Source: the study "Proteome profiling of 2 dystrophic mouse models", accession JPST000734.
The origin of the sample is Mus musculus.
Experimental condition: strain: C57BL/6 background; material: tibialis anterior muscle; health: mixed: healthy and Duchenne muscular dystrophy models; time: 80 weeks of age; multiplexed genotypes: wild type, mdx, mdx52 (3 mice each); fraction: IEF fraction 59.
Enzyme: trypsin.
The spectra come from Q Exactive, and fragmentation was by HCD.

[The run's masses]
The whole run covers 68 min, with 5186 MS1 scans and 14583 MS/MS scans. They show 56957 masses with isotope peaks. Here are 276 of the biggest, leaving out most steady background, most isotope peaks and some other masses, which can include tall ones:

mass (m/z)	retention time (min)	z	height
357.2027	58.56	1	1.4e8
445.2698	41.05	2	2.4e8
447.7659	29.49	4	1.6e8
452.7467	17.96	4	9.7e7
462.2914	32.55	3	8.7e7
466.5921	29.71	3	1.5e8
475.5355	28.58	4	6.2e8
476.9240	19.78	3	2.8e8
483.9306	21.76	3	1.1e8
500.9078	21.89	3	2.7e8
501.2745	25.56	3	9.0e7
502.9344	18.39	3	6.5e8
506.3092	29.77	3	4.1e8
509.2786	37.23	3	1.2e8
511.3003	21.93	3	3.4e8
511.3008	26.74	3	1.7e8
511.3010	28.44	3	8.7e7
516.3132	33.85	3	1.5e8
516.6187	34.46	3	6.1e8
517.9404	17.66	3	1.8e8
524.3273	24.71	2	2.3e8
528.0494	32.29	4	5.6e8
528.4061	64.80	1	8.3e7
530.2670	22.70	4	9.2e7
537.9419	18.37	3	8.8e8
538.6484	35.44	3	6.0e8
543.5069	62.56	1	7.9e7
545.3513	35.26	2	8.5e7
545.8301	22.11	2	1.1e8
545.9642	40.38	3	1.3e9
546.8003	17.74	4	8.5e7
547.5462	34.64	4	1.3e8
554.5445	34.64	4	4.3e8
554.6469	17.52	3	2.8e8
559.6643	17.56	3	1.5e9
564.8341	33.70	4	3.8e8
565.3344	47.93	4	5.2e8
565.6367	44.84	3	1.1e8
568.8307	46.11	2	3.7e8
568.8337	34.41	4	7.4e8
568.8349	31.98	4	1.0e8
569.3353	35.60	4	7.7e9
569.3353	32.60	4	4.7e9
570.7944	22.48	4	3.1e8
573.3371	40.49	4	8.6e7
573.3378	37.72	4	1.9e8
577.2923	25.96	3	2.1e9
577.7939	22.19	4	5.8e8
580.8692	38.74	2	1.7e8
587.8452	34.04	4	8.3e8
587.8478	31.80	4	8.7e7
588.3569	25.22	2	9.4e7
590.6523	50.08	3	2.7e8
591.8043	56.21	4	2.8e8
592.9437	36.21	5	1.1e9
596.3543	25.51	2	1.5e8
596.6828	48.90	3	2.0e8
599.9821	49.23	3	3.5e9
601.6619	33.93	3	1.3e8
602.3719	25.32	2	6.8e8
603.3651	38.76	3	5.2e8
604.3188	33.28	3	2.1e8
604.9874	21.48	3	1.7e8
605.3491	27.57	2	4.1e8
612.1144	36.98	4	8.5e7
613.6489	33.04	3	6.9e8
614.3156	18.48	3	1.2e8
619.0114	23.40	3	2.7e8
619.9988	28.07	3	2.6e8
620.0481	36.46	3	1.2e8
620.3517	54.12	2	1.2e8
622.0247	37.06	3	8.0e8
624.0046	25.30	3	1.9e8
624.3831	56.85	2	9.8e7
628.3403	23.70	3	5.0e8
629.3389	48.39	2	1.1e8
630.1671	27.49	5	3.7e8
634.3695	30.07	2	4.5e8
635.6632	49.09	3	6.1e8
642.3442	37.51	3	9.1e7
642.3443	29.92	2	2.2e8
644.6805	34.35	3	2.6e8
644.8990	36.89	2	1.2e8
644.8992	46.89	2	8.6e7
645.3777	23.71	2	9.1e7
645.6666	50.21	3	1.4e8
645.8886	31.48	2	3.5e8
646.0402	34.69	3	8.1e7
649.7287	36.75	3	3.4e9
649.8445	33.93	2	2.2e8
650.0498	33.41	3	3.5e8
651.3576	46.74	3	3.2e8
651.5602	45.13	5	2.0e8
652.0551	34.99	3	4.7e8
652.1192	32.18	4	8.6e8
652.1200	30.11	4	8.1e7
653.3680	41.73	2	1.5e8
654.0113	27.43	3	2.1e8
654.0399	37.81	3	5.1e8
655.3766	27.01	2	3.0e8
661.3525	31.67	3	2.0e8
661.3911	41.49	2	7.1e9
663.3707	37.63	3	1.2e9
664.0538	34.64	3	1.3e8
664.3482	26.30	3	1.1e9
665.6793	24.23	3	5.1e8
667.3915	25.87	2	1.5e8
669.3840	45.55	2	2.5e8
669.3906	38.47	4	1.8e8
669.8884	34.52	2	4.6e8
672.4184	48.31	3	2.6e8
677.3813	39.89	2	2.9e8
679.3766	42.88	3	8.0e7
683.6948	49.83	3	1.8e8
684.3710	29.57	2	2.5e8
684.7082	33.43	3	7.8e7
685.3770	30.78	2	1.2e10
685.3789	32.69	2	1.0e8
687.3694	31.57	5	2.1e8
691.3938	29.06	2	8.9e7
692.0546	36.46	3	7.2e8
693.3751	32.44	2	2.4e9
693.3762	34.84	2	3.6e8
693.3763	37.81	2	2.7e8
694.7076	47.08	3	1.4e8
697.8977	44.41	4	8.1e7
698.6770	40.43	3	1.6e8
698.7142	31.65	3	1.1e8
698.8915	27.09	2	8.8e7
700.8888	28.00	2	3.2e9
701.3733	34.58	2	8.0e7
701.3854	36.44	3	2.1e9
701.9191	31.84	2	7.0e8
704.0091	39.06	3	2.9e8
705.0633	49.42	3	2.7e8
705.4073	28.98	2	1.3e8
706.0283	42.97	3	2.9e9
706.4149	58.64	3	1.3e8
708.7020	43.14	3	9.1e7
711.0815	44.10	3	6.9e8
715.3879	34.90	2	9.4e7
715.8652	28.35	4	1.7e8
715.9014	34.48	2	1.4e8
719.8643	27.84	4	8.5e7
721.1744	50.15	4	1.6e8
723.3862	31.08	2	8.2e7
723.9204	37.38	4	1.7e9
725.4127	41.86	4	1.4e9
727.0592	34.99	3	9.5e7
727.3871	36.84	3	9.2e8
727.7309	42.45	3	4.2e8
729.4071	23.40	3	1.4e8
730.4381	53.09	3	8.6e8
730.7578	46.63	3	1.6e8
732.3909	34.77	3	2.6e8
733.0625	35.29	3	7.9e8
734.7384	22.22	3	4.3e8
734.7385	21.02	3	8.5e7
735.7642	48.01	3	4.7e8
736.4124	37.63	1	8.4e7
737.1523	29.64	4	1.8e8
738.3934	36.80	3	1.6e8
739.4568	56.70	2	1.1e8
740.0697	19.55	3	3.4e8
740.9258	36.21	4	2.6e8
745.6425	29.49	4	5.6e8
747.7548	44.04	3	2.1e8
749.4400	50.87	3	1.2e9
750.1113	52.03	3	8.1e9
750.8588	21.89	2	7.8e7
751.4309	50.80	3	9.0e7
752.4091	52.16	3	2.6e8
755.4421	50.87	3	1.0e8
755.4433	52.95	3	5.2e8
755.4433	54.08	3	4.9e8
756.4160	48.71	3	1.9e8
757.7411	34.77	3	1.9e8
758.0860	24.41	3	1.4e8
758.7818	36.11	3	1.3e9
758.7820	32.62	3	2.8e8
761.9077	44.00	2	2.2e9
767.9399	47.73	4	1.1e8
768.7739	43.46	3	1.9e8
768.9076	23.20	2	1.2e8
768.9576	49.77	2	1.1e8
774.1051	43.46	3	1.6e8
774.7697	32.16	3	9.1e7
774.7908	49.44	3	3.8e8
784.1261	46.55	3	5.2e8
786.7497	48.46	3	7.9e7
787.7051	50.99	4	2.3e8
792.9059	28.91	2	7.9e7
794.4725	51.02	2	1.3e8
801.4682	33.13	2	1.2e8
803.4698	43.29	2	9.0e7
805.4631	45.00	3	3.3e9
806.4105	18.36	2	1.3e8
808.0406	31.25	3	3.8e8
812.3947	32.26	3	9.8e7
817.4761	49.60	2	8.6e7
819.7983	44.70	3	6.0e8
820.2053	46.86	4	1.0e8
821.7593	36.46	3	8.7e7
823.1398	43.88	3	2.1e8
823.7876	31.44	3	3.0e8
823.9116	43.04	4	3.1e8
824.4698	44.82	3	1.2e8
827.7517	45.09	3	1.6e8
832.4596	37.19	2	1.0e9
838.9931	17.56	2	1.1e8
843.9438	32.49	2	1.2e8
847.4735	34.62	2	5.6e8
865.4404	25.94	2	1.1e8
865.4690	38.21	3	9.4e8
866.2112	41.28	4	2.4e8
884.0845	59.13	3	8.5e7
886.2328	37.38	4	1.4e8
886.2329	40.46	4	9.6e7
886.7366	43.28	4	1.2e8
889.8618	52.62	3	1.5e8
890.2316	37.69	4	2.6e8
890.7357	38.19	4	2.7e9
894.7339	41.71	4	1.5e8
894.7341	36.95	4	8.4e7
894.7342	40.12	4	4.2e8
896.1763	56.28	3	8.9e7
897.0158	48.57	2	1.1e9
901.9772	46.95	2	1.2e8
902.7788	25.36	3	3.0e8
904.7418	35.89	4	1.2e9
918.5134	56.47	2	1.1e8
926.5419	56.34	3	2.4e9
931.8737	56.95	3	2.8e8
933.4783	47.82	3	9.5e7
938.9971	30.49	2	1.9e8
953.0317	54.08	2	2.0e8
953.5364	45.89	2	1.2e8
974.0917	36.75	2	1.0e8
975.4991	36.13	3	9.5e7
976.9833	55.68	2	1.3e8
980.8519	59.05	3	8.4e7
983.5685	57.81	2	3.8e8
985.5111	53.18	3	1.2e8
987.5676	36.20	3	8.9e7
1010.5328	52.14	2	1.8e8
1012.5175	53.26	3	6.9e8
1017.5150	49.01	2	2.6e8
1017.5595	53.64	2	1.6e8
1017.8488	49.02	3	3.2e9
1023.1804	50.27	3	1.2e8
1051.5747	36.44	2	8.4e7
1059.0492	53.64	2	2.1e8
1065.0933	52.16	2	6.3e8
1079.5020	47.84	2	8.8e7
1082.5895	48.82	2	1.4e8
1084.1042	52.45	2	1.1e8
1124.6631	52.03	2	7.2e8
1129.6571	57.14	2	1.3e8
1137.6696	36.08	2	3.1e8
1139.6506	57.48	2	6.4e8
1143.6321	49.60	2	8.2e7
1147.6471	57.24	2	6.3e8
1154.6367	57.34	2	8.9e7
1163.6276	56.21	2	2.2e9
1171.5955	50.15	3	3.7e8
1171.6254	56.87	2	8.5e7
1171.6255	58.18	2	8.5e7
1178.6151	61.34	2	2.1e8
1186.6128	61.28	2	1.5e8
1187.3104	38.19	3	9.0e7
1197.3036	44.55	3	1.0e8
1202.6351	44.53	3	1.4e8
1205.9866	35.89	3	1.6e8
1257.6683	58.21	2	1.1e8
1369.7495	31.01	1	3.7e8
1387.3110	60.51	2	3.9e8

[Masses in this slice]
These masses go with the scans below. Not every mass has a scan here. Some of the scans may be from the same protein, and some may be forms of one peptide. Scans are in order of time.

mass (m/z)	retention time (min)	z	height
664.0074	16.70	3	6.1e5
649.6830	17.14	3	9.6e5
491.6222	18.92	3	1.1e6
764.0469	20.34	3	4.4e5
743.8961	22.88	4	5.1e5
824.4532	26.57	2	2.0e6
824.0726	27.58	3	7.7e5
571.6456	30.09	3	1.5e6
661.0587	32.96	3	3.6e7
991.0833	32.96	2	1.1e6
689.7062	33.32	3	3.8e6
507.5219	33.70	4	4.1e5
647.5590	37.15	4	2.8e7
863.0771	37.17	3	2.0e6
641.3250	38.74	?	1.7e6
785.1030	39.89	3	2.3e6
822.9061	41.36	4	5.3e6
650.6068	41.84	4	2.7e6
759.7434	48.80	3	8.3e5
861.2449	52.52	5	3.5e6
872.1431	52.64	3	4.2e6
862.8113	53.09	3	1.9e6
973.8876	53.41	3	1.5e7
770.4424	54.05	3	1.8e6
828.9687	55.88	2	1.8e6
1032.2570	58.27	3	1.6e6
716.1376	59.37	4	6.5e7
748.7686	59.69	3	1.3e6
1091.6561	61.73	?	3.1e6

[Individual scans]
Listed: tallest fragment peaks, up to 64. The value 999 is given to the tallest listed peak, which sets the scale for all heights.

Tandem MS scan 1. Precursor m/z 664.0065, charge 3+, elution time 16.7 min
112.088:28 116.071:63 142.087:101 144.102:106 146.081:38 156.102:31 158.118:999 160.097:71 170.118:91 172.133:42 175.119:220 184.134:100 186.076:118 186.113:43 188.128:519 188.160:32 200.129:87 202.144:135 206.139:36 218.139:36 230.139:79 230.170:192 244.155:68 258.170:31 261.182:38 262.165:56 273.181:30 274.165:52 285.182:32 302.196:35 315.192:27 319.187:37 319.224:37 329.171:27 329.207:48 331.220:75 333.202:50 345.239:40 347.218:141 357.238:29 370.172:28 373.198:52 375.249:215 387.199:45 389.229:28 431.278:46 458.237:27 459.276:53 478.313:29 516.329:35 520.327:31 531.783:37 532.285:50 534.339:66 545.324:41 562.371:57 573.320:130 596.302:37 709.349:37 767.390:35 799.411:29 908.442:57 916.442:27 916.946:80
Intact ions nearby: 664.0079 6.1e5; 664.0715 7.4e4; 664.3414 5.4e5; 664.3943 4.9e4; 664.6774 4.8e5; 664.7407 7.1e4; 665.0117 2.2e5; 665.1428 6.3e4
Potential peptides:
#1 [TMT6plex]-TQNPEESC[Carbamidomethyl]K[TMT6plex]APDR 99%
Source protein: Myosin XVIIIb (Myo18b, E9PV66)
Peak assignments: 112.09 (immonium R-NH3), 175.12 (y1), 230.17 (tag ion), 331.22 (b1), 370.17 (y3-NH3), 387.20 (y3), 431.28 (a2), 458.24 (y4), 459.28 (b2), 531.78 (y7 2+), 545.32 (a3), 573.32 (b3), 596.30 (y8 2+), 709.35 (y10 2+), 799.41 (b5), 908.44 (b12 2+)

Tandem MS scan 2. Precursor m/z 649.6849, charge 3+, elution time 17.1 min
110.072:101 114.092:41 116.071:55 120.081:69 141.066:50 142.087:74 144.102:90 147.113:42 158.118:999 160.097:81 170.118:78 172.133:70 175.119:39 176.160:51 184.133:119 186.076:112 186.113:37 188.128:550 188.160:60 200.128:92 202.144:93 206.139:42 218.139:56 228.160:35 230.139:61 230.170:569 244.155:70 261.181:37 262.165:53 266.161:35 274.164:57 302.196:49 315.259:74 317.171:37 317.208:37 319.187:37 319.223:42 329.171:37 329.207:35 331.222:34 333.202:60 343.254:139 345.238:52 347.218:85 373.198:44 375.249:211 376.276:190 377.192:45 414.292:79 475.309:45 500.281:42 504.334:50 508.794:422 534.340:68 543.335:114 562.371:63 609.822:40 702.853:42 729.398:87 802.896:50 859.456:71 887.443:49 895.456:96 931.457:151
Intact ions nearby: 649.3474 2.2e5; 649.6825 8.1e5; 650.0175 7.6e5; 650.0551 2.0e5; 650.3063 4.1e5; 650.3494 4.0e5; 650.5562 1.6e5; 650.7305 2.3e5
Potential peptides:
#1 [TMT6plex]-LAEGESDNRNQQK[TMT6plex] 99%
Source protein: Metastasis-associated protein MTA2 (Mta2, Q9R190)
Peak assignments: 230.17 (tag ion), 244.16 (y2-NH3 2+), 315.26 (a1), 343.25 (b1), 376.28 (y1), 414.29 (b2), 500.28 (y6-NH3 2+), 504.33 (y2), 508.79 (y6 2+), 543.34 (b3), 609.82 (y8 2+), 702.85 (y10 2+), 729.40 (b5), 802.90 (y12 2+), 931.46 (b7)

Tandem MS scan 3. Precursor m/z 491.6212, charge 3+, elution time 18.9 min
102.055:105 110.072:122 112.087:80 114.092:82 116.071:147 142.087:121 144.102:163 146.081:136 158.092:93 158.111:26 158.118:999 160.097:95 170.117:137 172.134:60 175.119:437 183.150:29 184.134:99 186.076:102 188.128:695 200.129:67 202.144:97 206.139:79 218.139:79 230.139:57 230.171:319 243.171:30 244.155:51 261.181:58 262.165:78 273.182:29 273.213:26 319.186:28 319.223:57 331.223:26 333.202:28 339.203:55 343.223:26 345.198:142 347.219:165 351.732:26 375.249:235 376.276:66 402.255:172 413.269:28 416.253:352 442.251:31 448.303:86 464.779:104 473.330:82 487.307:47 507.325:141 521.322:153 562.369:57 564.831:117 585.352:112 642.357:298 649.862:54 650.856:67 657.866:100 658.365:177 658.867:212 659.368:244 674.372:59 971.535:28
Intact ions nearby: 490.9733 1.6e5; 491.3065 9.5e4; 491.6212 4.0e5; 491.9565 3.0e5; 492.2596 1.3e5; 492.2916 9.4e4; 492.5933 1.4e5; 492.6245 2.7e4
Potential peptides:
#1 [TMT6plex]-DK[TMT6plex]EPLQER 99%
Source protein: Myopalladin (Mypn, Q5DTJ9)
Peak assignments: 102.06 (immonium E), 112.09 (immonium R-NH3), 158.09 (y1-NH3), 175.12 (y1), 230.17 (tag ion), 339.20 (internal PLQ), 345.20 (b1), 351.73 (b2 2+), 416.25 (b3 2+), 464.78 (b4 2+), 521.32 (b5 2+), 564.83 (y7 2+), 585.35 (b6 2+), 642.36 (y5)

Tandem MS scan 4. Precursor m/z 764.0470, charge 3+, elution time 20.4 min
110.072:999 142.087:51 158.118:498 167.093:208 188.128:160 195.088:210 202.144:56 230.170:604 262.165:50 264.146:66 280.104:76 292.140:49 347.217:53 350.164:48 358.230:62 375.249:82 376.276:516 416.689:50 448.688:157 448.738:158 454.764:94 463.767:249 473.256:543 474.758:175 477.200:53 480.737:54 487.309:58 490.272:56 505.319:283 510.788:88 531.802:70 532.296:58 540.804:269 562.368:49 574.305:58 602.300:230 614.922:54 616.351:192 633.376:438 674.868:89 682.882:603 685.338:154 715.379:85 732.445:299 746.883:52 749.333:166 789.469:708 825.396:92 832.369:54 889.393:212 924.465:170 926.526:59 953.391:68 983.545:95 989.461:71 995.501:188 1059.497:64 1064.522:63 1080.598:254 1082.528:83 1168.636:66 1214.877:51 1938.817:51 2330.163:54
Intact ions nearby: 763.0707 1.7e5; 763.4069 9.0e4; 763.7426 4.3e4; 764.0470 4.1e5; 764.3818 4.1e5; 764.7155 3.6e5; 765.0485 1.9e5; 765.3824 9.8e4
Potential peptides:
#1 [TMT6plex]-QDEM[Oxidation]M[Oxidation]GVASPGHGVQEK[TMT6plex] 99%
Source protein: Sp110 nuclear body protein (Sp110, Q8BVK9)
Peak assignments: 110.07 (immonium H), 167.09 (internal GH-CO), 195.09 (internal GH), 230.17 (tag ion), 292.14 (internal PGH), 358.23 (b1), 376.28 (y1), 454.76 (y6-H2O 2+), 463.77 (y6 2+), 473.26 (b2), 487.31 (y2-H2O), 505.32 (y2), 531.80 (y8-H2O 2+), 532.30 (y8-NH3 2+), 540.80 (y8 2+), 574.31 (a3), 602.30 (b3), 616.35 (y3-NH3), 633.38 (y3), 685.34 (b4-CH4SO), 732.45 (y4), 749.33 (b4), 789.47 (y5), 832.37 (b5-CH4SO), 889.39 (b6-CH4SO), 926.53 (y6), 953.39 (b6), 983.55 (y7), 1059.50 (b8-CH4SO), 1080.60 (y8)

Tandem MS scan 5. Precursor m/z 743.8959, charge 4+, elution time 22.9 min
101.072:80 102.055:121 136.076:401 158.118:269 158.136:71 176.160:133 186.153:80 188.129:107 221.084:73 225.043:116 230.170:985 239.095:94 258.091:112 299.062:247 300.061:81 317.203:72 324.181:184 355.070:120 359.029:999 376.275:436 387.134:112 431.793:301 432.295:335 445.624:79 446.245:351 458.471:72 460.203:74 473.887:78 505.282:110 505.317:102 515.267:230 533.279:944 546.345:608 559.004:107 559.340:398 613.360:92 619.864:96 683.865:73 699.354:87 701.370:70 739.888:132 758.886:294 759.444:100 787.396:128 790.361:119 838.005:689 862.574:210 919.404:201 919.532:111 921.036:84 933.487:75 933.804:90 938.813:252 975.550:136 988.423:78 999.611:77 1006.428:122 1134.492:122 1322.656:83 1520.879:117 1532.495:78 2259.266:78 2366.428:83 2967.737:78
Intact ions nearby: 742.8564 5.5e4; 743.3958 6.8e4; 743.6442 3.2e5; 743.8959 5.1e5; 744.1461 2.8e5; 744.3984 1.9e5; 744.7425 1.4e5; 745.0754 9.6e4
Potential peptides:
#1 [TMT6plex]-SESPC[Carbamidomethyl]ESQYPNEK[TMT6plex]DK[TMT6plex]EK[TMT6plex] selected as M+1 99%
Source protein: THO complex subunit 2 (Thoc2, B1AZI6)
Peak assignments: 101.07 (immonium Q), 102.06 (immonium E), 136.08 (immonium Y), 230.17 (tag ion), 317.20 (b1), 376.28 (y1), 387.13 (internal PC[Carbamidomethyl]E), 431.79 (y3 2+), 432.30 (y3 2+ M+1), 445.62 (y5 3+), 446.25 (b2), 505.28 (a3), 505.32 (y2), 515.27 (b3-H2O), 533.28 (b3), 559.00 (y8 3+), 559.34 (y8 3+ M+1), 613.36 (y9 3+), 790.36 (b5), 838.01 (y8 2+), 862.57 (y3), 919.40 (b6), 919.53 (y9 2+), 988.42 (b7-H2O), 1006.43 (b7), 1134.49 (b8)

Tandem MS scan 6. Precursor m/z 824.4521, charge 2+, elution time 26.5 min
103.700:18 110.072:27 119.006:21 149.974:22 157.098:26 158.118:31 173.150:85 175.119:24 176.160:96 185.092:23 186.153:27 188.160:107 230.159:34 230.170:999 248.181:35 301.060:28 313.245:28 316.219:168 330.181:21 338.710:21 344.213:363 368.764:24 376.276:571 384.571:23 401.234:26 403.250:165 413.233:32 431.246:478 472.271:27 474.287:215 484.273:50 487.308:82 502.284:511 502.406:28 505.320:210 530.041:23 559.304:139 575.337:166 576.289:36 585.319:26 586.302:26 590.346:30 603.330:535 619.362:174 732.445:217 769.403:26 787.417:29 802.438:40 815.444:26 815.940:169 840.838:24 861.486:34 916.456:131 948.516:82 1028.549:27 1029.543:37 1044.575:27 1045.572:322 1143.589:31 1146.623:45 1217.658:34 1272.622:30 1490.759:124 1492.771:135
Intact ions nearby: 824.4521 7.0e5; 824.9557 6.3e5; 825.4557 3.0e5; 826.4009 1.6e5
Potential peptides:
#1 [TMT6plex]-NSATPSELNEK[TMT6plex] 99%
Source protein: Optineurin (Optn, Q8K3K8)
Peak assignments: 157.10 (internal PS-CO), 185.09 (internal PS), 230.17 (tag ion), 316.22 (a1), 344.21 (b1), 376.28 (y1), 403.25 (a2), 413.23 (b2-H2O), 431.25 (b2), 474.29 (a3), 484.27 (b3-H2O), 487.31 (y2-H2O), 502.28 (b3), 505.32 (y2), 575.34 (a4), 585.32 (b4-H2O), 586.30 (b4-NH3), 603.33 (b4), 619.36 (y3), 732.45 (y4), 769.40 (b6-H2O), 787.42 (b6), 815.44 (parent-H2O 2+), 815.94 (parent-NH3 2+), 861.49 (y5), 916.46 (b7), 948.52 (y6), 1028.55 (y7-NH3), 1029.54 (b8), 1045.57 (y7), 1143.59 (b9), 1146.62 (y8), 1217.66 (y9), 1272.62 (b10)

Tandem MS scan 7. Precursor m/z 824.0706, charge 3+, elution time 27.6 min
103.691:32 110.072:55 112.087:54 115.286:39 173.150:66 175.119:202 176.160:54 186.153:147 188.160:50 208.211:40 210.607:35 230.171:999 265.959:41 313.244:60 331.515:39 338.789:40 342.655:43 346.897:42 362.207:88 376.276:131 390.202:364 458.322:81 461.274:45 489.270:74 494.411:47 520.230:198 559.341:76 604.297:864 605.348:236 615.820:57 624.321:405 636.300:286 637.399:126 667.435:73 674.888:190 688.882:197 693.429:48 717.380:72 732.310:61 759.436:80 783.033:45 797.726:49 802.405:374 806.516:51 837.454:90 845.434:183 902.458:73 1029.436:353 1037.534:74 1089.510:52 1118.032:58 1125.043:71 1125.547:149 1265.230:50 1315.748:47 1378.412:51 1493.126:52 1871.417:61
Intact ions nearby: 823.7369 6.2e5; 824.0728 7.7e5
Potential peptides:
#1 [TMT6plex]-C[Carbamidomethyl]VDLQSSK[TMT6plex]PAEM[Oxidation]EAC[Carbamidomethyl]NR selected as M+1 98%
Source protein: Papilin (Papln, Q9EPX2)
Peak assignments: 112.09 (immonium R-NH3), 175.12 (y1), 230.17 (tag ion), 362.21 (a1), 390.20 (b1), 461.27 (a2), 489.27 (b2), 520.23 (y4), 604.30 (b3), 688.88 (b8 2+), 717.38 (b4), 732.31 (y6-CH4SO), 802.41 (parent-CH4SO 3+), 837.45 (b11 2+), 845.43 (b5), 902.46 (b12-NH3 2+)

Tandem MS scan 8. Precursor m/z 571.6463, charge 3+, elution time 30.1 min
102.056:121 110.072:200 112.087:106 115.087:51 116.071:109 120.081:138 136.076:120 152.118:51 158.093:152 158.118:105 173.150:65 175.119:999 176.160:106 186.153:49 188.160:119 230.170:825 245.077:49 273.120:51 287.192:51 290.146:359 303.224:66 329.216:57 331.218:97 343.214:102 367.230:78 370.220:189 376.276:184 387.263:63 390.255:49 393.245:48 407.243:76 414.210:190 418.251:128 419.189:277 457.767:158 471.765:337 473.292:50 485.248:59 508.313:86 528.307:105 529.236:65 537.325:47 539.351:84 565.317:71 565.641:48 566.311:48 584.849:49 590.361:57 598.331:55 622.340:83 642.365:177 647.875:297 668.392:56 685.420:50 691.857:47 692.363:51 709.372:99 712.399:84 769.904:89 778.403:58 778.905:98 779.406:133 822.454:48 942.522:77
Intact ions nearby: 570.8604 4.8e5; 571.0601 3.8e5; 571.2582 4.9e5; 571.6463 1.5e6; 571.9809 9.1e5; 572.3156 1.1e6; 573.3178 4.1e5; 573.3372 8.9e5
Potential peptides:
#1 [TMT6plex]-TSFGSLK[TMT6plex]DEDR 99%
Source protein: NADH dehydrogenase [ubiquinone] flavoprotein 1, mitochondrial (Ndufv1, Q91YT0)
Peak assignments: 102.06 (immonium E), 112.09 (immonium R-NH3), 120.08 (immonium F), 158.09 (y1-NH3), 175.12 (y1), 230.17 (tag ion), 245.08 (internal DE), 273.12 (y2-NH3), 290.15 (y2), 303.22 (a1), 331.22 (b1), 390.26 (a2), 418.25 (b2), 419.19 (y3), 473.29 (internal K[TMT6plex]D), 537.33 (a3), 565.32 (b3), 565.64 (parent-H2O 3+), 590.36 (b7 2+), 622.34 (b4), 647.88 (b8 2+), 691.86 (y10 2+), 692.36 (y10 2+ M+1), 709.37 (b5), 712.40 (b9 2+), 769.90 (b10 2+), 822.45 (b6)

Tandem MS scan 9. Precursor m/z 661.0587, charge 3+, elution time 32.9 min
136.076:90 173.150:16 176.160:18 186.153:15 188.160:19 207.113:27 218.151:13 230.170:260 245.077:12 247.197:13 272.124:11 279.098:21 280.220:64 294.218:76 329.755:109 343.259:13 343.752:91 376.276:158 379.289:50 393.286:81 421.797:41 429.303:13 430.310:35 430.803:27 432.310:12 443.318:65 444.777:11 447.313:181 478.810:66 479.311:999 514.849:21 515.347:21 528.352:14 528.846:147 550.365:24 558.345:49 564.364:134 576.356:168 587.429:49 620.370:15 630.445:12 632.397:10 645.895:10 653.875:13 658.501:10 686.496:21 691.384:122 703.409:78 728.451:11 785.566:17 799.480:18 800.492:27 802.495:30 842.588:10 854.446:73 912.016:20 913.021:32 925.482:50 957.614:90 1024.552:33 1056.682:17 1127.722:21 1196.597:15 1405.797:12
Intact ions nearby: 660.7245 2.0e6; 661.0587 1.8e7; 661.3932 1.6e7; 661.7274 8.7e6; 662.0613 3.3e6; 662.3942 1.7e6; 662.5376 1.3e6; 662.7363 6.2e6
Potential peptides:
#1 [TMT6plex]-K[TMT6plex]VVGDVAYDEAK[TMT6plex] 99%
Source protein: C-1-tetrahydrofolate synthase, cytoplasmic (Mthfd1, Q922D8)
Peak assignments: 136.08 (immonium Y), 230.17 (tag ion), 245.08 (internal DE), 272.12 (internal VGD), 279.10 (internal YD), 294.22 (b1 2+), 343.75 (b2 2+), 376.28 (y1), 393.29 (b3 2+), 421.80 (b4 2+), 429.30 (y2-H2O), 447.31 (y2), 479.31 (b5 2+), 528.85 (b6 2+), 558.35 (y3-H2O), 564.36 (b7 2+), 576.36 (y3), 587.43 (b1), 645.90 (b8 2+), 658.50 (a2), 686.50 (b2), 691.38 (y4), 703.41 (b9 2+), 785.57 (b3), 842.59 (b4), 854.45 (y5), 925.48 (y6), 957.61 (b5), 1024.55 (y7), 1056.68 (b6), 1127.72 (b7), 1196.60 (y9)

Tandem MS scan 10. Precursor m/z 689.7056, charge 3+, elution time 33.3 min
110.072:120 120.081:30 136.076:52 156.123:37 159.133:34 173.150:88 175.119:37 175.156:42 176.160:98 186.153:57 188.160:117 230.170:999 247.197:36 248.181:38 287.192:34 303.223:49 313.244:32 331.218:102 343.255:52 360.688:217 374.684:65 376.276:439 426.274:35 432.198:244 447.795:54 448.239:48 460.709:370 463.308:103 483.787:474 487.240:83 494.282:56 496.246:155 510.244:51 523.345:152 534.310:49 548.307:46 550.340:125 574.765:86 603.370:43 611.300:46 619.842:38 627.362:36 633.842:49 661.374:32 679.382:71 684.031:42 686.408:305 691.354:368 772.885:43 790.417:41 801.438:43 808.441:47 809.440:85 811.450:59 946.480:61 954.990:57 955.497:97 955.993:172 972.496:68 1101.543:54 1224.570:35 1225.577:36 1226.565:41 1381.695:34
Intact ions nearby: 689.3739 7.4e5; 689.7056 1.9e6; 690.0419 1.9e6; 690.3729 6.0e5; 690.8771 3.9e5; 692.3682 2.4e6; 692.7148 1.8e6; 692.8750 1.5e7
Potential peptides:
#1 [TMT6plex]-TYK[TMT6plex]DEGNDYFK[TMT6plex] 99%
Source protein: Tetratricopeptide repeat protein 4 (Ttc4, Q8R3H9)
Peak assignments: 120.08 (immonium F), 136.08 (immonium Y), 230.17 (tag ion), 303.22 (a1), 331.22 (b1), 376.28 (y1), 426.27 (b3 2+), 483.79 (b4 2+), 494.28 (b2), 523.35 (y2), 548.31 (b5 2+), 633.84 (b7 2+), 684.03 (parent-NH3 3+), 686.41 (y3), 691.35 (b8 2+), 772.89 (b9 2+), 801.44 (y4), 972.50 (y6), 1101.54 (y7), 1381.70 (b8)

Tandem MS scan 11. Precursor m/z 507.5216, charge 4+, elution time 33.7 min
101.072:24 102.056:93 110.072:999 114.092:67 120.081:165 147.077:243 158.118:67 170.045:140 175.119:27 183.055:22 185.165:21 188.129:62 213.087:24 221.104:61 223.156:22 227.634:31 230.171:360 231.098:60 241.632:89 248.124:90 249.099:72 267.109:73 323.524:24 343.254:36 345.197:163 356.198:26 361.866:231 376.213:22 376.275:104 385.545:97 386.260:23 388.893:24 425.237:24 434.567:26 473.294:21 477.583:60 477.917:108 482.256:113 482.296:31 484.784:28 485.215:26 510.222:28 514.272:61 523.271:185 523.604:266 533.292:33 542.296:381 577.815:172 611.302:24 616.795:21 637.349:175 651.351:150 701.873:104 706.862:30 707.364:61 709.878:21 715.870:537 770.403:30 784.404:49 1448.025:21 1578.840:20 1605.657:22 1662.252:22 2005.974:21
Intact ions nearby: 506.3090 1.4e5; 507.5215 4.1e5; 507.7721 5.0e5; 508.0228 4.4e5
Potential peptides:
#1 [TMT6plex]-DHEK[TMT6plex]DAFEHIVTQ 99%
Source protein: Nicotinamide phosphoribosyltransferase (Nampt, Q99KQ4)
Peak assignments: 101.07 (immonium Q), 102.06 (immonium E), 110.07 (immonium H), 120.08 (immonium F), 147.08 (y1), 230.17 (tag ion), 231.10 (y2-NH3), 241.63 (b2 2+), 248.12 (y2), 249.10 (internal HE-H2O), 267.11 (internal HE), 323.52 (b4 3+), 345.20 (b1), 361.87 (b5 3+), 385.55 (b6 3+), 434.57 (b7 3+), 473.29 (internal K[TMT6plex]D), 477.58 (b8 3+), 482.26 (b2), 484.78 (b4 2+), 485.22 (internal AFEH), 523.27 (b9 3+), 523.60 (b9 3+ M+1), 533.29 (b5-H2O 2+), 542.30 (b5 2+), 577.82 (b6 2+), 611.30 (b3), 651.35 (b7 2+), 706.86 (b8-H2O 2+), 715.87 (b8 2+), 784.40 (b9 2+)

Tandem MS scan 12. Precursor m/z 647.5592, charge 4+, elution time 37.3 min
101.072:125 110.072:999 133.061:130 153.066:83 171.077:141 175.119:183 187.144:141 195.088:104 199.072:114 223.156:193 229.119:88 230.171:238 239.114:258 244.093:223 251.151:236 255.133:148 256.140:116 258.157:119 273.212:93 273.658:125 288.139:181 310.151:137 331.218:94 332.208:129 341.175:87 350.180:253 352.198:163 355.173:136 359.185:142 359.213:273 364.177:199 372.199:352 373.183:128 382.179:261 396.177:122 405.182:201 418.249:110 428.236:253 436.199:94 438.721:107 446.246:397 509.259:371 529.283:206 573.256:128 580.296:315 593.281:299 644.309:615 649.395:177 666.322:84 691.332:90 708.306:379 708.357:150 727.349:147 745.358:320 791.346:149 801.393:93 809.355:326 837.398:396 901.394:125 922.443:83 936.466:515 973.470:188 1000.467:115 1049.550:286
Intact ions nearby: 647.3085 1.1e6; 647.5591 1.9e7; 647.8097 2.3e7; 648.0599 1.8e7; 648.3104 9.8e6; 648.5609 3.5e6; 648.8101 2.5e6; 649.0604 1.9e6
Potential peptides:
#1 [TMT6plex]-ESM[Oxidation]DTIDQATHLVEQAHNM[Oxidation]R 99%
Source protein: Laminin subunit alpha-4 (Lama4, P97927)
Peak assignments: 101.07 (immonium Q), 110.07 (immonium H), 153.07 (y2-NH3 2+), 175.12 (y1), 230.17 (tag ion), 258.16 (y2-CH4SO), 310.15 (internal ATH), 331.22 (a1), 352.20 (internal THL), 359.21 (b1), 372.20 (y3-CH4SO), 418.25 (a2), 428.24 (b2-H2O), 436.20 (y3), 446.25 (b2), 509.26 (y4-CH4SO), 529.28 (b3-CH4SO), 573.26 (y4), 580.30 (y5-CH4SO), 593.28 (b3), 644.31 (b4-CH4SO), 708.31 (b4), 708.36 (y6-CH4SO), 745.36 (b5-CH4SO), 791.35 (b5-H2O), 809.36 (b5), 837.40 (y7-CH4SO), 901.39 (y7), 922.44 (b6), 936.47 (y8-CH4SO), 973.47 (b7-CH4SO), 1000.47 (y8), 1049.55 (y9-CH4SO)

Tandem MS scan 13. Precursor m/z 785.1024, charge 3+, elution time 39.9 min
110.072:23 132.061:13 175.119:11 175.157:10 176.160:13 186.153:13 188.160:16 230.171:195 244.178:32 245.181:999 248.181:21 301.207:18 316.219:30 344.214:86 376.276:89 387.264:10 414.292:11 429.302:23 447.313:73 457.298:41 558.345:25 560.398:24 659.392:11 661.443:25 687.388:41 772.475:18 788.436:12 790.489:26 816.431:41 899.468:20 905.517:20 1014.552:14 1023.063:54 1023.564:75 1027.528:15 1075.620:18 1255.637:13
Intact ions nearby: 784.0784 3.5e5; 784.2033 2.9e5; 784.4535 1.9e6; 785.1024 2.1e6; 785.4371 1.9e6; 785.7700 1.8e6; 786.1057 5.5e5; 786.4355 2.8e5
Potential peptides: unidentified

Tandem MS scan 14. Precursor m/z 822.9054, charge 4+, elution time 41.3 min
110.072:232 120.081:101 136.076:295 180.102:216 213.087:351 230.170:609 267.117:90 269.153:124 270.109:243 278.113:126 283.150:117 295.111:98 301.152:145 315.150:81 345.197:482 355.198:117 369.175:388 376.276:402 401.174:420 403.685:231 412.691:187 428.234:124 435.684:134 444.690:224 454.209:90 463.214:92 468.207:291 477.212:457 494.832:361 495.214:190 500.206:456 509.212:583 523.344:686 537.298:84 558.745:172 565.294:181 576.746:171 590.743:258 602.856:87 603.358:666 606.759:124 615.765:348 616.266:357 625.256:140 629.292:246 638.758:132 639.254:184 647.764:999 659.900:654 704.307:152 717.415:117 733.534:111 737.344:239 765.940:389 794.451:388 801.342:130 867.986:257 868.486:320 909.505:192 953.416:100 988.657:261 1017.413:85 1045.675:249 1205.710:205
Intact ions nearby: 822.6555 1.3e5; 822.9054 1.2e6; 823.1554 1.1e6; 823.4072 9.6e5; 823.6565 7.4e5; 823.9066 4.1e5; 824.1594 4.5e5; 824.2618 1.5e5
Potential peptides:
#1 [TMT6plex]-DM[Oxidation]HGDSEYNIM[Oxidation]FGPDIC[Carbamidomethyl]GPGTK[TMT6plex]K[TMT6plex] 99%
Source protein: Calreticulin (Calr, P14211)
Peak assignments: 110.07 (immonium H), 120.08 (immonium F), 136.08 (immonium Y), 213.09 (internal PD), 230.17 (tag ion), 267.12 (internal M[Oxidation]F-CO), 270.11 (internal GPD), 278.11 (internal YN), 295.11 (internal M[Oxidation]F), 315.15 (b3 2+), 345.20 (b1), 376.28 (y1), 401.17 (b5 2+), 428.23 (b2-CH4SO), 435.68 (b6-H2O 2+), 444.69 (b6 2+), 494.83 (y5 2+), 500.21 (b7-H2O 2+), 509.21 (b7 2+), 523.34 (y6 2+), 565.29 (b3-CH4SO), 590.74 (b8 2+), 603.36 (y7 2+), 629.29 (b3), 638.76 (b9-H2O 2+), 639.25 (b9-NH3 2+), 647.76 (b9 2+), 659.90 (y8 2+), 704.31 (b10 2+), 717.42 (y9 2+), 733.53 (y2), 737.34 (b5-CH4SO), 765.94 (y10 2+), 794.45 (y11 2+), 801.34 (b5), 867.99 (y12 2+), 868.49 (y12 2+ M+1), 953.42 (b7-CH4SO), 988.66 (y5), 1017.41 (b7), 1045.68 (y6), 1205.71 (y7)

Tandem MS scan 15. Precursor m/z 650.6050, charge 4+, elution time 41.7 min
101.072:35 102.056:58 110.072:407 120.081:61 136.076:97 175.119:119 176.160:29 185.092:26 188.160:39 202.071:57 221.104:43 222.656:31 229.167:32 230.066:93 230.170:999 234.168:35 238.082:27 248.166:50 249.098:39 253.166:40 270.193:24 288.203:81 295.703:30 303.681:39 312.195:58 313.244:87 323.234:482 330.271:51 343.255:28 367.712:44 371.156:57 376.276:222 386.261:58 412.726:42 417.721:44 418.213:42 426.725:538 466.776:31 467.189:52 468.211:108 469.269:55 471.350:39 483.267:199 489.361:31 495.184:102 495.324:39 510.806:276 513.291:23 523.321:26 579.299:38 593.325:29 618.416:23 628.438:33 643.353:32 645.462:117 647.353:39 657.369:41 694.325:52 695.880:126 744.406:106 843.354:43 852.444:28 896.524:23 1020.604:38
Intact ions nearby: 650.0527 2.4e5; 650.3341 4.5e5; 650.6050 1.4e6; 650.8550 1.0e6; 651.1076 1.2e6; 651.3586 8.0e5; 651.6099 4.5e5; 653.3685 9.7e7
Potential peptides:
#1 [TMT6plex]-EQHK[Succinyl]LFPPSADYPDLRK[TMT6plex] 80%
#2 anything else 20%
Source protein: Creatine kinase S-type, mitochondrial (Ckmt2, Q6P8J7), if the peptide is right
Peak assignments: 101.07 (immonium Q), 102.06 (immonium E), 110.07 (immonium H), 120.08 (immonium F), 136.08 (immonium Y), 185.09 (internal PS), 230.17 (tag ion), 270.19 (internal LR), 323.23 (y3 2+), 371.16 (internal PSAD), 376.28 (y1), 417.72 (b4-H2O 2+), 418.21 (b4-NH3 2+), 426.73 (b4 2+), 468.21 (internal PPSAD), 483.27 (b5 2+), 510.81 (y6 2+), 628.44 (y3-NH3), 645.46 (y3), 647.35 (y9 2+), 695.88 (y10 2+), 744.41 (y11 2+), 852.44 (b4), 1020.60 (y6)

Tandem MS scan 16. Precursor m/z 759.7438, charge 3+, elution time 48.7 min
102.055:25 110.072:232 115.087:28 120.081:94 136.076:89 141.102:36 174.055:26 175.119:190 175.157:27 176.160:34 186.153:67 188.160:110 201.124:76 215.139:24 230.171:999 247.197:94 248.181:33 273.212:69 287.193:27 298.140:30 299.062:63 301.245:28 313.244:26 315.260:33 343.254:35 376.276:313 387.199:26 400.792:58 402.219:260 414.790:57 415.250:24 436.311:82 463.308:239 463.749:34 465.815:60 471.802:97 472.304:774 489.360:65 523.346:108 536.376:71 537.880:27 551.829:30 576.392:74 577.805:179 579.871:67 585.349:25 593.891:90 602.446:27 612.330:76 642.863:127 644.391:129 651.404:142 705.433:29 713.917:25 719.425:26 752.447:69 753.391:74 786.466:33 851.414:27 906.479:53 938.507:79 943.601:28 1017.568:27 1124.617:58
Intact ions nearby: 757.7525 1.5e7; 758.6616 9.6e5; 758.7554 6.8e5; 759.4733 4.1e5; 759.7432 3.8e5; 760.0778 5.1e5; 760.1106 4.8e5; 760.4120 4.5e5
Potential peptides:
#1 [TMT6plex]-GDARPAEIDSLW[Dioxidation]EISK[TMT6plex] 90%
Source protein: NADH dehydrogenase [ubiquinone] flavoprotein 1, mitochondrial (Ndufv1, Q91YT0)
Peak assignments: 102.06 (immonium E), 230.17 (tag ion), 287.19 (b1), 298.14 (internal PAE), 376.28 (y1), 402.22 (b2), 463.31 (y2), 463.75 (b7 2+), 576.39 (y3), 577.81 (b9 2+), 612.33 (b4-NH3), 705.43 (y4), 851.41 (b13 2+), 906.48 (y5-NH3), 938.51 (y14 2+)

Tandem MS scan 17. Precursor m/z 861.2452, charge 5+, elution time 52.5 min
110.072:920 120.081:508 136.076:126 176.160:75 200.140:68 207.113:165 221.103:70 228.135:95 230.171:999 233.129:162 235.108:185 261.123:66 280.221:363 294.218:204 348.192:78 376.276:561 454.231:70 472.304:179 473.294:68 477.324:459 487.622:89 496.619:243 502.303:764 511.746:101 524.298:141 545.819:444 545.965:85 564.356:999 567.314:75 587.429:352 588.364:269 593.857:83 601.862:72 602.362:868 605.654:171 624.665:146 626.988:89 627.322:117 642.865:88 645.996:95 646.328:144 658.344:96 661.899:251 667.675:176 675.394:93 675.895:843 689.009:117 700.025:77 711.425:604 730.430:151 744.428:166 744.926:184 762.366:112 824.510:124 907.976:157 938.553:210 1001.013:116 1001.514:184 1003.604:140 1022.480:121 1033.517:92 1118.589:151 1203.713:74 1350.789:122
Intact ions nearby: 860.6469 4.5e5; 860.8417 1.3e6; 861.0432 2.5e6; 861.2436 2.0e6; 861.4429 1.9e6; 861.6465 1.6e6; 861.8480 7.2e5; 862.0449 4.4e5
Potential peptides:
#1 [TMT6plex]-K[TMT6plex]PFGN[Deamidated]SLFHM[Oxidation]EDGEPYC[Carbamidomethyl]EK[TMT6plex]DYINLFSTK[TMT6plex] selected as M+2 90%
Source protein: LIM domain-binding protein 3 (Ldb3, Q9JKS4)
Peak assignments: 110.07 (immonium H), 120.08 (immonium F), 136.08 (immonium Y), 200.14 (internal IN-CO), 207.11 (internal FS-CO), 228.14 (internal IN), 230.17 (tag ion), 233.13 (internal PY-CO), 235.11 (internal FS), 261.12 (internal PY), 294.22 (b1 2+), 348.19 (internal SLF), 376.28 (y1), 473.29 (internal K[TMT6plex]D), 477.32 (y2), 496.62 (b9 3+), 502.30 (b5 2+), 545.82 (b6 2+), 564.36 (y3), 587.43 (b1), 602.36 (b7 2+), 626.99 (b12 3+), 627.32 (b12 3+ M+1), 646.00 (b13 3+), 646.33 (b13 3+ M+1), 675.90 (b8 2+), 689.01 (b14 3+), 711.43 (y4), 744.43 (b9 2+), 744.93 (b9 2+ M+1), 762.37 (internal C[Carbamidomethyl]EK[TMT6plex]D), 824.51 (y5), 938.55 (y6), 1003.60 (b5), 1022.48 (internal PYC[Carbamidomethyl]EK[TMT6plex]D), 1118.59 (y14 2+), 1203.71 (b7), 1350.79 (b8)

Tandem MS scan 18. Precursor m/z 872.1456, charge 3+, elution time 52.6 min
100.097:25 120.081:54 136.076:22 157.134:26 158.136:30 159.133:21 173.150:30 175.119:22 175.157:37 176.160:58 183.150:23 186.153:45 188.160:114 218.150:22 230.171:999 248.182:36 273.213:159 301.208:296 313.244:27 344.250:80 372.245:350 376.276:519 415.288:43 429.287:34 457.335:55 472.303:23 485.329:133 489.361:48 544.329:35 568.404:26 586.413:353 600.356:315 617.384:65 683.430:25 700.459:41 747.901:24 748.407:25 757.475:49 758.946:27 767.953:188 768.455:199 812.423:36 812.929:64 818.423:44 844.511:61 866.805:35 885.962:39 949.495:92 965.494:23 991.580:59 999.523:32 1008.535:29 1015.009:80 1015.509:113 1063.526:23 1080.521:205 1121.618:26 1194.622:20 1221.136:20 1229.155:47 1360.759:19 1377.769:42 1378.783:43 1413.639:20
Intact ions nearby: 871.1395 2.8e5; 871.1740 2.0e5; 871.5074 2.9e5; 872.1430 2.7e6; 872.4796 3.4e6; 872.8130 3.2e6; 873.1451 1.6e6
Potential peptides:
#1 [TMT6plex]-AAIDW[Dioxidation]FDGK[TMT6plex]EFSGNPIK[TMT6plex] 90%
Source protein: RNA-binding protein FUS (Fus, P56959)
Peak assignments: 120.08 (immonium F), 230.17 (tag ion), 273.21 (a1), 301.21 (b1), 344.25 (a2), 372.25 (b2), 376.28 (y1), 415.29 (internal GK[TMT6plex]), 457.34 (a3), 485.33 (b3), 489.36 (y2), 544.33 (internal GK[TMT6plex]E), 568.40 (y3-H2O), 586.41 (y3), 600.36 (b4), 683.43 (y4-NH3), 700.46 (y4), 747.90 (b9 2+), 748.41 (b9 2+ M+1), 757.48 (y5), 758.95 (y10-H2O 2+), 767.95 (y10 2+), 768.46 (y10 2+ M+1), 812.42 (b10 2+), 812.93 (b10 2+ M+1), 818.42 (b5), 844.51 (y6), 885.96 (b11 2+), 965.49 (b6), 991.58 (y7), 999.52 (y13-NH3 2+), 1015.01 (b14 2+), 1015.51 (b14 2+ M+1), 1063.53 (b15 2+), 1080.52 (b7)

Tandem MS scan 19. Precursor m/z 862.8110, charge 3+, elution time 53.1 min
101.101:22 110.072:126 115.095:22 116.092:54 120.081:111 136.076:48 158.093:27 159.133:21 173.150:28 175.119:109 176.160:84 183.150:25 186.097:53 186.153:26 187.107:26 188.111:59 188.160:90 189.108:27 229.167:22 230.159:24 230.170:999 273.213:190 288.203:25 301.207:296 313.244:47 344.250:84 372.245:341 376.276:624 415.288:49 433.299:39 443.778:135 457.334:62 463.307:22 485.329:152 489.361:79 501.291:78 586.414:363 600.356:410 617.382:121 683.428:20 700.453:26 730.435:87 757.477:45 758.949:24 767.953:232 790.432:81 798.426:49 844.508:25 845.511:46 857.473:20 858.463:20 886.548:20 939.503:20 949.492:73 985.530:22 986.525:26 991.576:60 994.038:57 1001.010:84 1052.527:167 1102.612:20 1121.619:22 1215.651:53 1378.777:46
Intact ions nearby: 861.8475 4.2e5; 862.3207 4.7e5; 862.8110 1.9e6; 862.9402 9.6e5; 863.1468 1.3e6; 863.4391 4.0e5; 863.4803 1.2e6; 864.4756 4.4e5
Compared with scan 18, the neutral mass is about 28.00 Da lighter. The peaks in common include scan 18's y1, y2, y3, y4, y5, y6, y7 and y10 2+. Moved by the same mass, divided by the ion's charge: scan 18's b5 to 790.43, b7 to 1052.53, b10 2+ to 798.43, b14 2+ to 1001.01.
Potential peptides:
#1 [TMT6plex]-AAIDW[Trp->Kynurenin]FDGK[TMT6plex]EFSGNPIK[TMT6plex] 90%
Source protein: RNA-binding protein FUS (Fus, P56959)
Peak assignments: 120.08 (immonium F), 230.17 (tag ion), 273.21 (a1), 301.21 (b1), 344.25 (a2), 372.25 (b2), 376.28 (y1), 415.29 (internal GK[TMT6plex]), 457.33 (a3), 485.33 (b3), 489.36 (y2), 586.41 (y3), 600.36 (b4), 683.43 (y4-NH3), 700.45 (y4), 730.44 (y9-H2O 2+), 757.48 (y5), 758.95 (y10-H2O 2+), 767.95 (y10 2+), 790.43 (b5), 798.43 (b10 2+), 844.51 (y6), 985.53 (y13-NH3 2+), 991.58 (y7), 994.04 (y13 2+), 1001.01 (b14 2+), 1052.53 (b7), 1102.61 (y8-H2O)

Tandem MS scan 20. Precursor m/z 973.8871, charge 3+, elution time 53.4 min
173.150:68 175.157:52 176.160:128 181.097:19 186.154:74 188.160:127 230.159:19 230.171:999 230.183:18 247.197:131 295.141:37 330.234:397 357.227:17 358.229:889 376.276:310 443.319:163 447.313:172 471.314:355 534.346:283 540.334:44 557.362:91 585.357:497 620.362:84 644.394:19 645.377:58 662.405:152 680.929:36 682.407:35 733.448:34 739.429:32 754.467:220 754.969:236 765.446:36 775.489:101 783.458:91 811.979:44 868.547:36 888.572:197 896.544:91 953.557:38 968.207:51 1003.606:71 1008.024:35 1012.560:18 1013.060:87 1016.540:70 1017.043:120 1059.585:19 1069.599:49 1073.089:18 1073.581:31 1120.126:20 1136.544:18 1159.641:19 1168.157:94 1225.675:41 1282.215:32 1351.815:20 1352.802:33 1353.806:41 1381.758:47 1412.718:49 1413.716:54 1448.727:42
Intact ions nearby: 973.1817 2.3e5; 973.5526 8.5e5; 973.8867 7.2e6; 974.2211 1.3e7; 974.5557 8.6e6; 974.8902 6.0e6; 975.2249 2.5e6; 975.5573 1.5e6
Potential peptides:
#1 [TMT6plex]-QINPTLGSQEDFK[TMT6plex]DLLQSAK[TMT6plex] 99%
Source protein: Amino acid transporter heavy chain SLC3A2 (Slc3a2, P10852)
Peak assignments: 230.17 (tag ion), 330.23 (a1), 358.23 (b1), 376.28 (y1), 443.32 (a2), 447.31 (y2), 471.31 (b2), 534.35 (y3), 557.36 (a3), 585.36 (b3), 620.36 (internal DFK[TMT6plex]), 644.39 (y4-H2O), 645.38 (y4-NH3), 662.41 (y4), 680.93 (y8 2+), 682.41 (b4), 733.45 (internal FK[TMT6plex]DL), 754.47 (y9 2+), 754.97 (y9 2+ M+1), 765.45 (b5-H2O), 775.49 (y5), 783.46 (b5), 811.98 (y10 2+), 868.55 (a6), 888.57 (y6), 896.54 (b6), 953.56 (b7), 968.21 (parent-NH3 3+), 1003.61 (y7), 1008.02 (b14-NH3 2+), 1012.56 (y14 2+), 1016.54 (b14 2+), 1017.04 (b14 2+ M+1), 1073.09 (b15 2+), 1073.58 (b15 2+ M+1), 1159.64 (y17-NH3 2+), 1168.16 (y17 2+), 1412.72 (b11), 1413.72 (b11 M+1)

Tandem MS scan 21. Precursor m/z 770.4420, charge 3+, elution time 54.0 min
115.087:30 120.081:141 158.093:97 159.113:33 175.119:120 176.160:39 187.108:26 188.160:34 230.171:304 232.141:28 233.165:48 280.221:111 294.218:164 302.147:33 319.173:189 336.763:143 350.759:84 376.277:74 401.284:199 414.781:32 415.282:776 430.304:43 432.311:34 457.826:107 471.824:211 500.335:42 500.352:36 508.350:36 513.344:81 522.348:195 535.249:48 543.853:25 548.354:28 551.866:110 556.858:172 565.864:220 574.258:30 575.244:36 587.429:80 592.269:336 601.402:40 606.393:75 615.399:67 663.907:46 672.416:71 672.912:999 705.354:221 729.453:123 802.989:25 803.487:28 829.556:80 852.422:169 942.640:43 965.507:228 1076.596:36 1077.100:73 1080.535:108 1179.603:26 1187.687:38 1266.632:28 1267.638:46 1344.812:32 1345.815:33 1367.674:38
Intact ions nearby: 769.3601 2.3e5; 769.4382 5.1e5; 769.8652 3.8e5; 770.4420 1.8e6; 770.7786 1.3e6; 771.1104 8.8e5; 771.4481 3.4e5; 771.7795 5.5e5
Potential peptides:
#1 [TMT6plex]-K[TMT6plex]IEITSVDLFLGSESGR 99%
Source protein: Trafficking protein particle complex subunit 11 (Trappc11, B2RXC1)
Peak assignments: 120.08 (immonium F), 158.09 (y1-NH3), 159.11 (internal SV-CO), 175.12 (y1), 187.11 (internal SV), 230.17 (tag ion), 232.14 (y2), 294.22 (b1 2+), 302.15 (y3-NH3), 319.17 (y3), 350.76 (b2 2+), 415.28 (b3 2+), 471.82 (b4 2+), 513.34 (b5-H2O 2+), 522.35 (b5 2+), 535.25 (y5), 556.86 (b6-H2O 2+), 565.86 (b6 2+), 574.26 (y6-H2O), 575.24 (y6-NH3), 587.43 (b1), 592.27 (y6), 606.39 (b7-H2O 2+), 615.40 (b7 2+), 663.91 (b8-H2O 2+), 672.91 (b8 2+), 705.35 (y7), 729.45 (b9 2+), 802.99 (b10 2+), 803.49 (b10 2+ M+1), 829.56 (b3), 852.42 (y8), 942.64 (b4), 965.51 (y9), 1080.54 (y10), 1179.60 (y11), 1266.63 (y12), 1344.81 (b8), 1345.82 (b8 M+1), 1367.67 (y13)

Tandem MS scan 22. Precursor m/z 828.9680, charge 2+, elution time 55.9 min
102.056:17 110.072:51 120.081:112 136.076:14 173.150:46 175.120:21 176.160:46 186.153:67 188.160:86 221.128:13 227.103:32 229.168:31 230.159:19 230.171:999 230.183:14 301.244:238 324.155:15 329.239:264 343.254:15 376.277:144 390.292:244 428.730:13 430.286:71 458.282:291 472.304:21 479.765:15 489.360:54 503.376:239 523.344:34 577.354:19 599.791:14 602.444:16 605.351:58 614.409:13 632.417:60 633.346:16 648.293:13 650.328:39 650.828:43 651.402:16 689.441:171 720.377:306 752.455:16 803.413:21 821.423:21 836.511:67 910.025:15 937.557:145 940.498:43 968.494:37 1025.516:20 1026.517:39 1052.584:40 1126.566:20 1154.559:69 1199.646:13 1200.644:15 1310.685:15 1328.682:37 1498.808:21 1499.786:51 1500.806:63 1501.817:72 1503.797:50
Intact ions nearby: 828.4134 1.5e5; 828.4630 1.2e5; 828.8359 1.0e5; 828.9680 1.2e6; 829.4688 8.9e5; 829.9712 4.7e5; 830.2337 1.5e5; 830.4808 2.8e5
Potential peptides:
#1 [TMT6plex]-VEFDTFGE[Methyl]LK[TMT6plex] 35%
#2 anything else 65%
Source protein: Fumarate hydratase, mitochondrial (Fh, P97807), if the peptide is right
Peak assignments: 102.06 (immonium E), 120.08 (immonium F), 230.17 (tag ion), 301.24 (a1), 329.24 (b1), 376.28 (y1), 430.29 (a2), 458.28 (b2), 489.36 (y2), 577.35 (a3), 605.35 (b3), 614.41 (y3-H2O), 632.42 (y3), 689.44 (y4), 720.38 (b4), 803.41 (b5-H2O), 821.42 (b5), 836.51 (y5), 937.56 (y6), 940.50 (a6), 968.49 (b6), 1025.52 (b7), 1052.58 (y7), 1199.65 (y8), 1200.64 (y8 M+1), 1310.69 (y9-H2O)

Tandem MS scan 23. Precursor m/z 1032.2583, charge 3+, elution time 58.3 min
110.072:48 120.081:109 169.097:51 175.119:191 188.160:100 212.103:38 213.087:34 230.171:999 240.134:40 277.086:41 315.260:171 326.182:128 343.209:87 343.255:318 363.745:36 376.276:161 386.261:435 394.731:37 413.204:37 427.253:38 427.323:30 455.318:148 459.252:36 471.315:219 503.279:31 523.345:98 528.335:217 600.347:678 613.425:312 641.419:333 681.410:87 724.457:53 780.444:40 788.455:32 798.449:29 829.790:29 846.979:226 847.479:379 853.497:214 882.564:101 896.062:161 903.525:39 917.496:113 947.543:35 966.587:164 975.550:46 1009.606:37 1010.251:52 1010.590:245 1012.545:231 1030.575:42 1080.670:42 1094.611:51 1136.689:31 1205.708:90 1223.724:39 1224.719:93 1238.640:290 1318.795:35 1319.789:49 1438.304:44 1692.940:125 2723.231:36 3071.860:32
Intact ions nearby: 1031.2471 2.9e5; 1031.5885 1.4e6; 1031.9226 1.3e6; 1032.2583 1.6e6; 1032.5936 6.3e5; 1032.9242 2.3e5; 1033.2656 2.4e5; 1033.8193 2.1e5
Potential peptides:
#1 [TMT6plex]-LQGIM[Oxidation]ELLGSIPK[TMT6plex]PEPVTDVSAPAR selected as M+2 99%
Source protein: Intermembrane lipid transfer protein VPS13A (Vps13a, Q5H8C4)
Peak assignments: 169.10 (internal AP), 175.12 (y1), 230.17 (tag ion), 240.13 (internal APA), 277.09 (internal M[Oxidation]E), 315.26 (a1), 326.18 (y3-NH3), 343.21 (y3), 343.26 (b1), 413.20 (internal PVTD), 427.32 (internal PK[TMT6plex]-CO), 455.32 (internal PK[TMT6plex]), 471.32 (b2), 528.34 (b3), 600.35 (y6), 613.43 (a4), 641.42 (b4), 681.41 (internal PK[TMT6plex]PE), 724.46 (b5-CH4SO), 788.46 (b5), 798.45 (y13 2+), 846.98 (y14 2+), 847.48 (y14 2+ M+1), 853.50 (b6-CH4SO), 903.53 (y15 2+), 917.50 (b6), 966.59 (b7-CH4SO), 975.55 (y17 2+), 1010.25 (parent-CH4SO 3+), 1010.59 (parent-CH4SO 3+ M+1), 1012.55 (y10), 1030.58 (b7), 1136.69 (b9-CH4SO), 1223.72 (b10-CH4SO), 1224.72 (b10-CH4SO M+1), 1238.64 (y12), 1692.94 (y14)

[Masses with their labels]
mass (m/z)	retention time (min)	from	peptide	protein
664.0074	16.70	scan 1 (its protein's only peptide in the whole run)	[TMT6plex]-TQNPEESC[Carbamidomethyl]K[TMT6plex]APDR	Myo18b (rests on one peptide)
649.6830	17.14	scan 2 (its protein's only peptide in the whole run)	[TMT6plex]-LAEGESDNRNQQK[TMT6plex]	Mta2 (rests on one peptide)
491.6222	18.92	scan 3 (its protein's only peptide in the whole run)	[TMT6plex]-DK[TMT6plex]EPLQER	Mypn (rests on one peptide)
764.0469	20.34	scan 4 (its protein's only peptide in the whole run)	[TMT6plex]-QDEM[Oxidation]M[Oxidation]GVASPGHGVQEK[TMT6plex]	Sp110 (rests on one peptide)
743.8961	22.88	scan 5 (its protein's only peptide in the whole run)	[TMT6plex]-SESPC[Carbamidomethyl]ESQYPNEK[TMT6plex]DK[TMT6plex]EK[TMT6plex] selected as M+1	Thoc2 (rests on one peptide)
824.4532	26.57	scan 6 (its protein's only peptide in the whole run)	[TMT6plex]-NSATPSELNEK[TMT6plex]	Optn (rests on one peptide)
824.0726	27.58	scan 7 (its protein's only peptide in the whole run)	[TMT6plex]-C[Carbamidomethyl]VDLQSSK[TMT6plex]PAEM[Oxidation]EAC[Carbamidomethyl]NR selected as M+1	Papln (rests on one peptide)
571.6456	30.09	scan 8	[TMT6plex]-TSFGSLK[TMT6plex]DEDR	Ndufv1
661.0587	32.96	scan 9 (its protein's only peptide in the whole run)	[TMT6plex]-K[TMT6plex]VVGDVAYDEAK[TMT6plex]	Mthfd1 (rests on one peptide)
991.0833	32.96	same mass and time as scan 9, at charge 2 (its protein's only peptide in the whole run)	[TMT6plex]-K[TMT6plex]VVGDVAYDEAK[TMT6plex]	Mthfd1 (rests on one peptide)
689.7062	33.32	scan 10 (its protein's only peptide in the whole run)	[TMT6plex]-TYK[TMT6plex]DEGNDYFK[TMT6plex]	Ttc4 (rests on one peptide)
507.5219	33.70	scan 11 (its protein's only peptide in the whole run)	[TMT6plex]-DHEK[TMT6plex]DAFEHIVTQ	Nampt (rests on one peptide)
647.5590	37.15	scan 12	[TMT6plex]-ESM[Oxidation]DTIDQATHLVEQAHNM[Oxidation]R	Lama4
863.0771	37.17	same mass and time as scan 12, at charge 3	[TMT6plex]-ESM[Oxidation]DTIDQATHLVEQAHNM[Oxidation]R	Lama4
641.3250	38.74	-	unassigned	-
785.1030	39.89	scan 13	unassigned	-
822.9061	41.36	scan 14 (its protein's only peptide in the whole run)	[TMT6plex]-DM[Oxidation]HGDSEYNIM[Oxidation]FGPDIC[Carbamidomethyl]GPGTK[TMT6plex]K[TMT6plex]	Calr (rests on one peptide)
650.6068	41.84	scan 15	[TMT6plex]-EQHK[Succinyl]LFPPSADYPDLRK[TMT6plex] (uncertain)	Ckmt2, if the peptide is right
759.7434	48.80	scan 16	[TMT6plex]-GDARPAEIDSLW[Dioxidation]EISK[TMT6plex]	Ndufv1
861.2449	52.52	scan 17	[TMT6plex]-K[TMT6plex]PFGN[Deamidated]SLFHM[Oxidation]EDGEPYC[Carbamidomethyl]EK[TMT6plex]DYINLFSTK[TMT6plex] selected as M+2	Ldb3
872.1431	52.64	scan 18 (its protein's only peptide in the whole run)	[TMT6plex]-AAIDW[Dioxidation]FDGK[TMT6plex]EFSGNPIK[TMT6plex]	Fus (rests on one peptide)
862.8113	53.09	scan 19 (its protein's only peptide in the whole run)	[TMT6plex]-AAIDW[Trp->Kynurenin]FDGK[TMT6plex]EFSGNPIK[TMT6plex]	Fus (rests on one peptide)
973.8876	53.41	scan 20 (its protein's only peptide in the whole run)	[TMT6plex]-QINPTLGSQEDFK[TMT6plex]DLLQSAK[TMT6plex]	Slc3a2 (rests on one peptide)
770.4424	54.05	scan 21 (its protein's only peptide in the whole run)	[TMT6plex]-K[TMT6plex]IEITSVDLFLGSESGR	Trappc11 (rests on one peptide)
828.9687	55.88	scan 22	[TMT6plex]-VEFDTFGE[Methyl]LK[TMT6plex] (only a guess)	Fh, if the peptide is right
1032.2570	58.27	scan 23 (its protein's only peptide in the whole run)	[TMT6plex]-LQGIM[Oxidation]ELLGSIPK[TMT6plex]PEPVTDVSAPAR selected as M+2	Vps13a (rests on one peptide)
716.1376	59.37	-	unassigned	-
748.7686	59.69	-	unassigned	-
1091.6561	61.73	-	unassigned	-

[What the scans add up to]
- Scans 8 and 16: 2 peptides of NADH dehydrogenase [ubiquinone] flavoprotein 1, mitochondrial (Ndufv1, Q91YT0). These scans cover residues 30-40 and 402-417 of its 464 residues.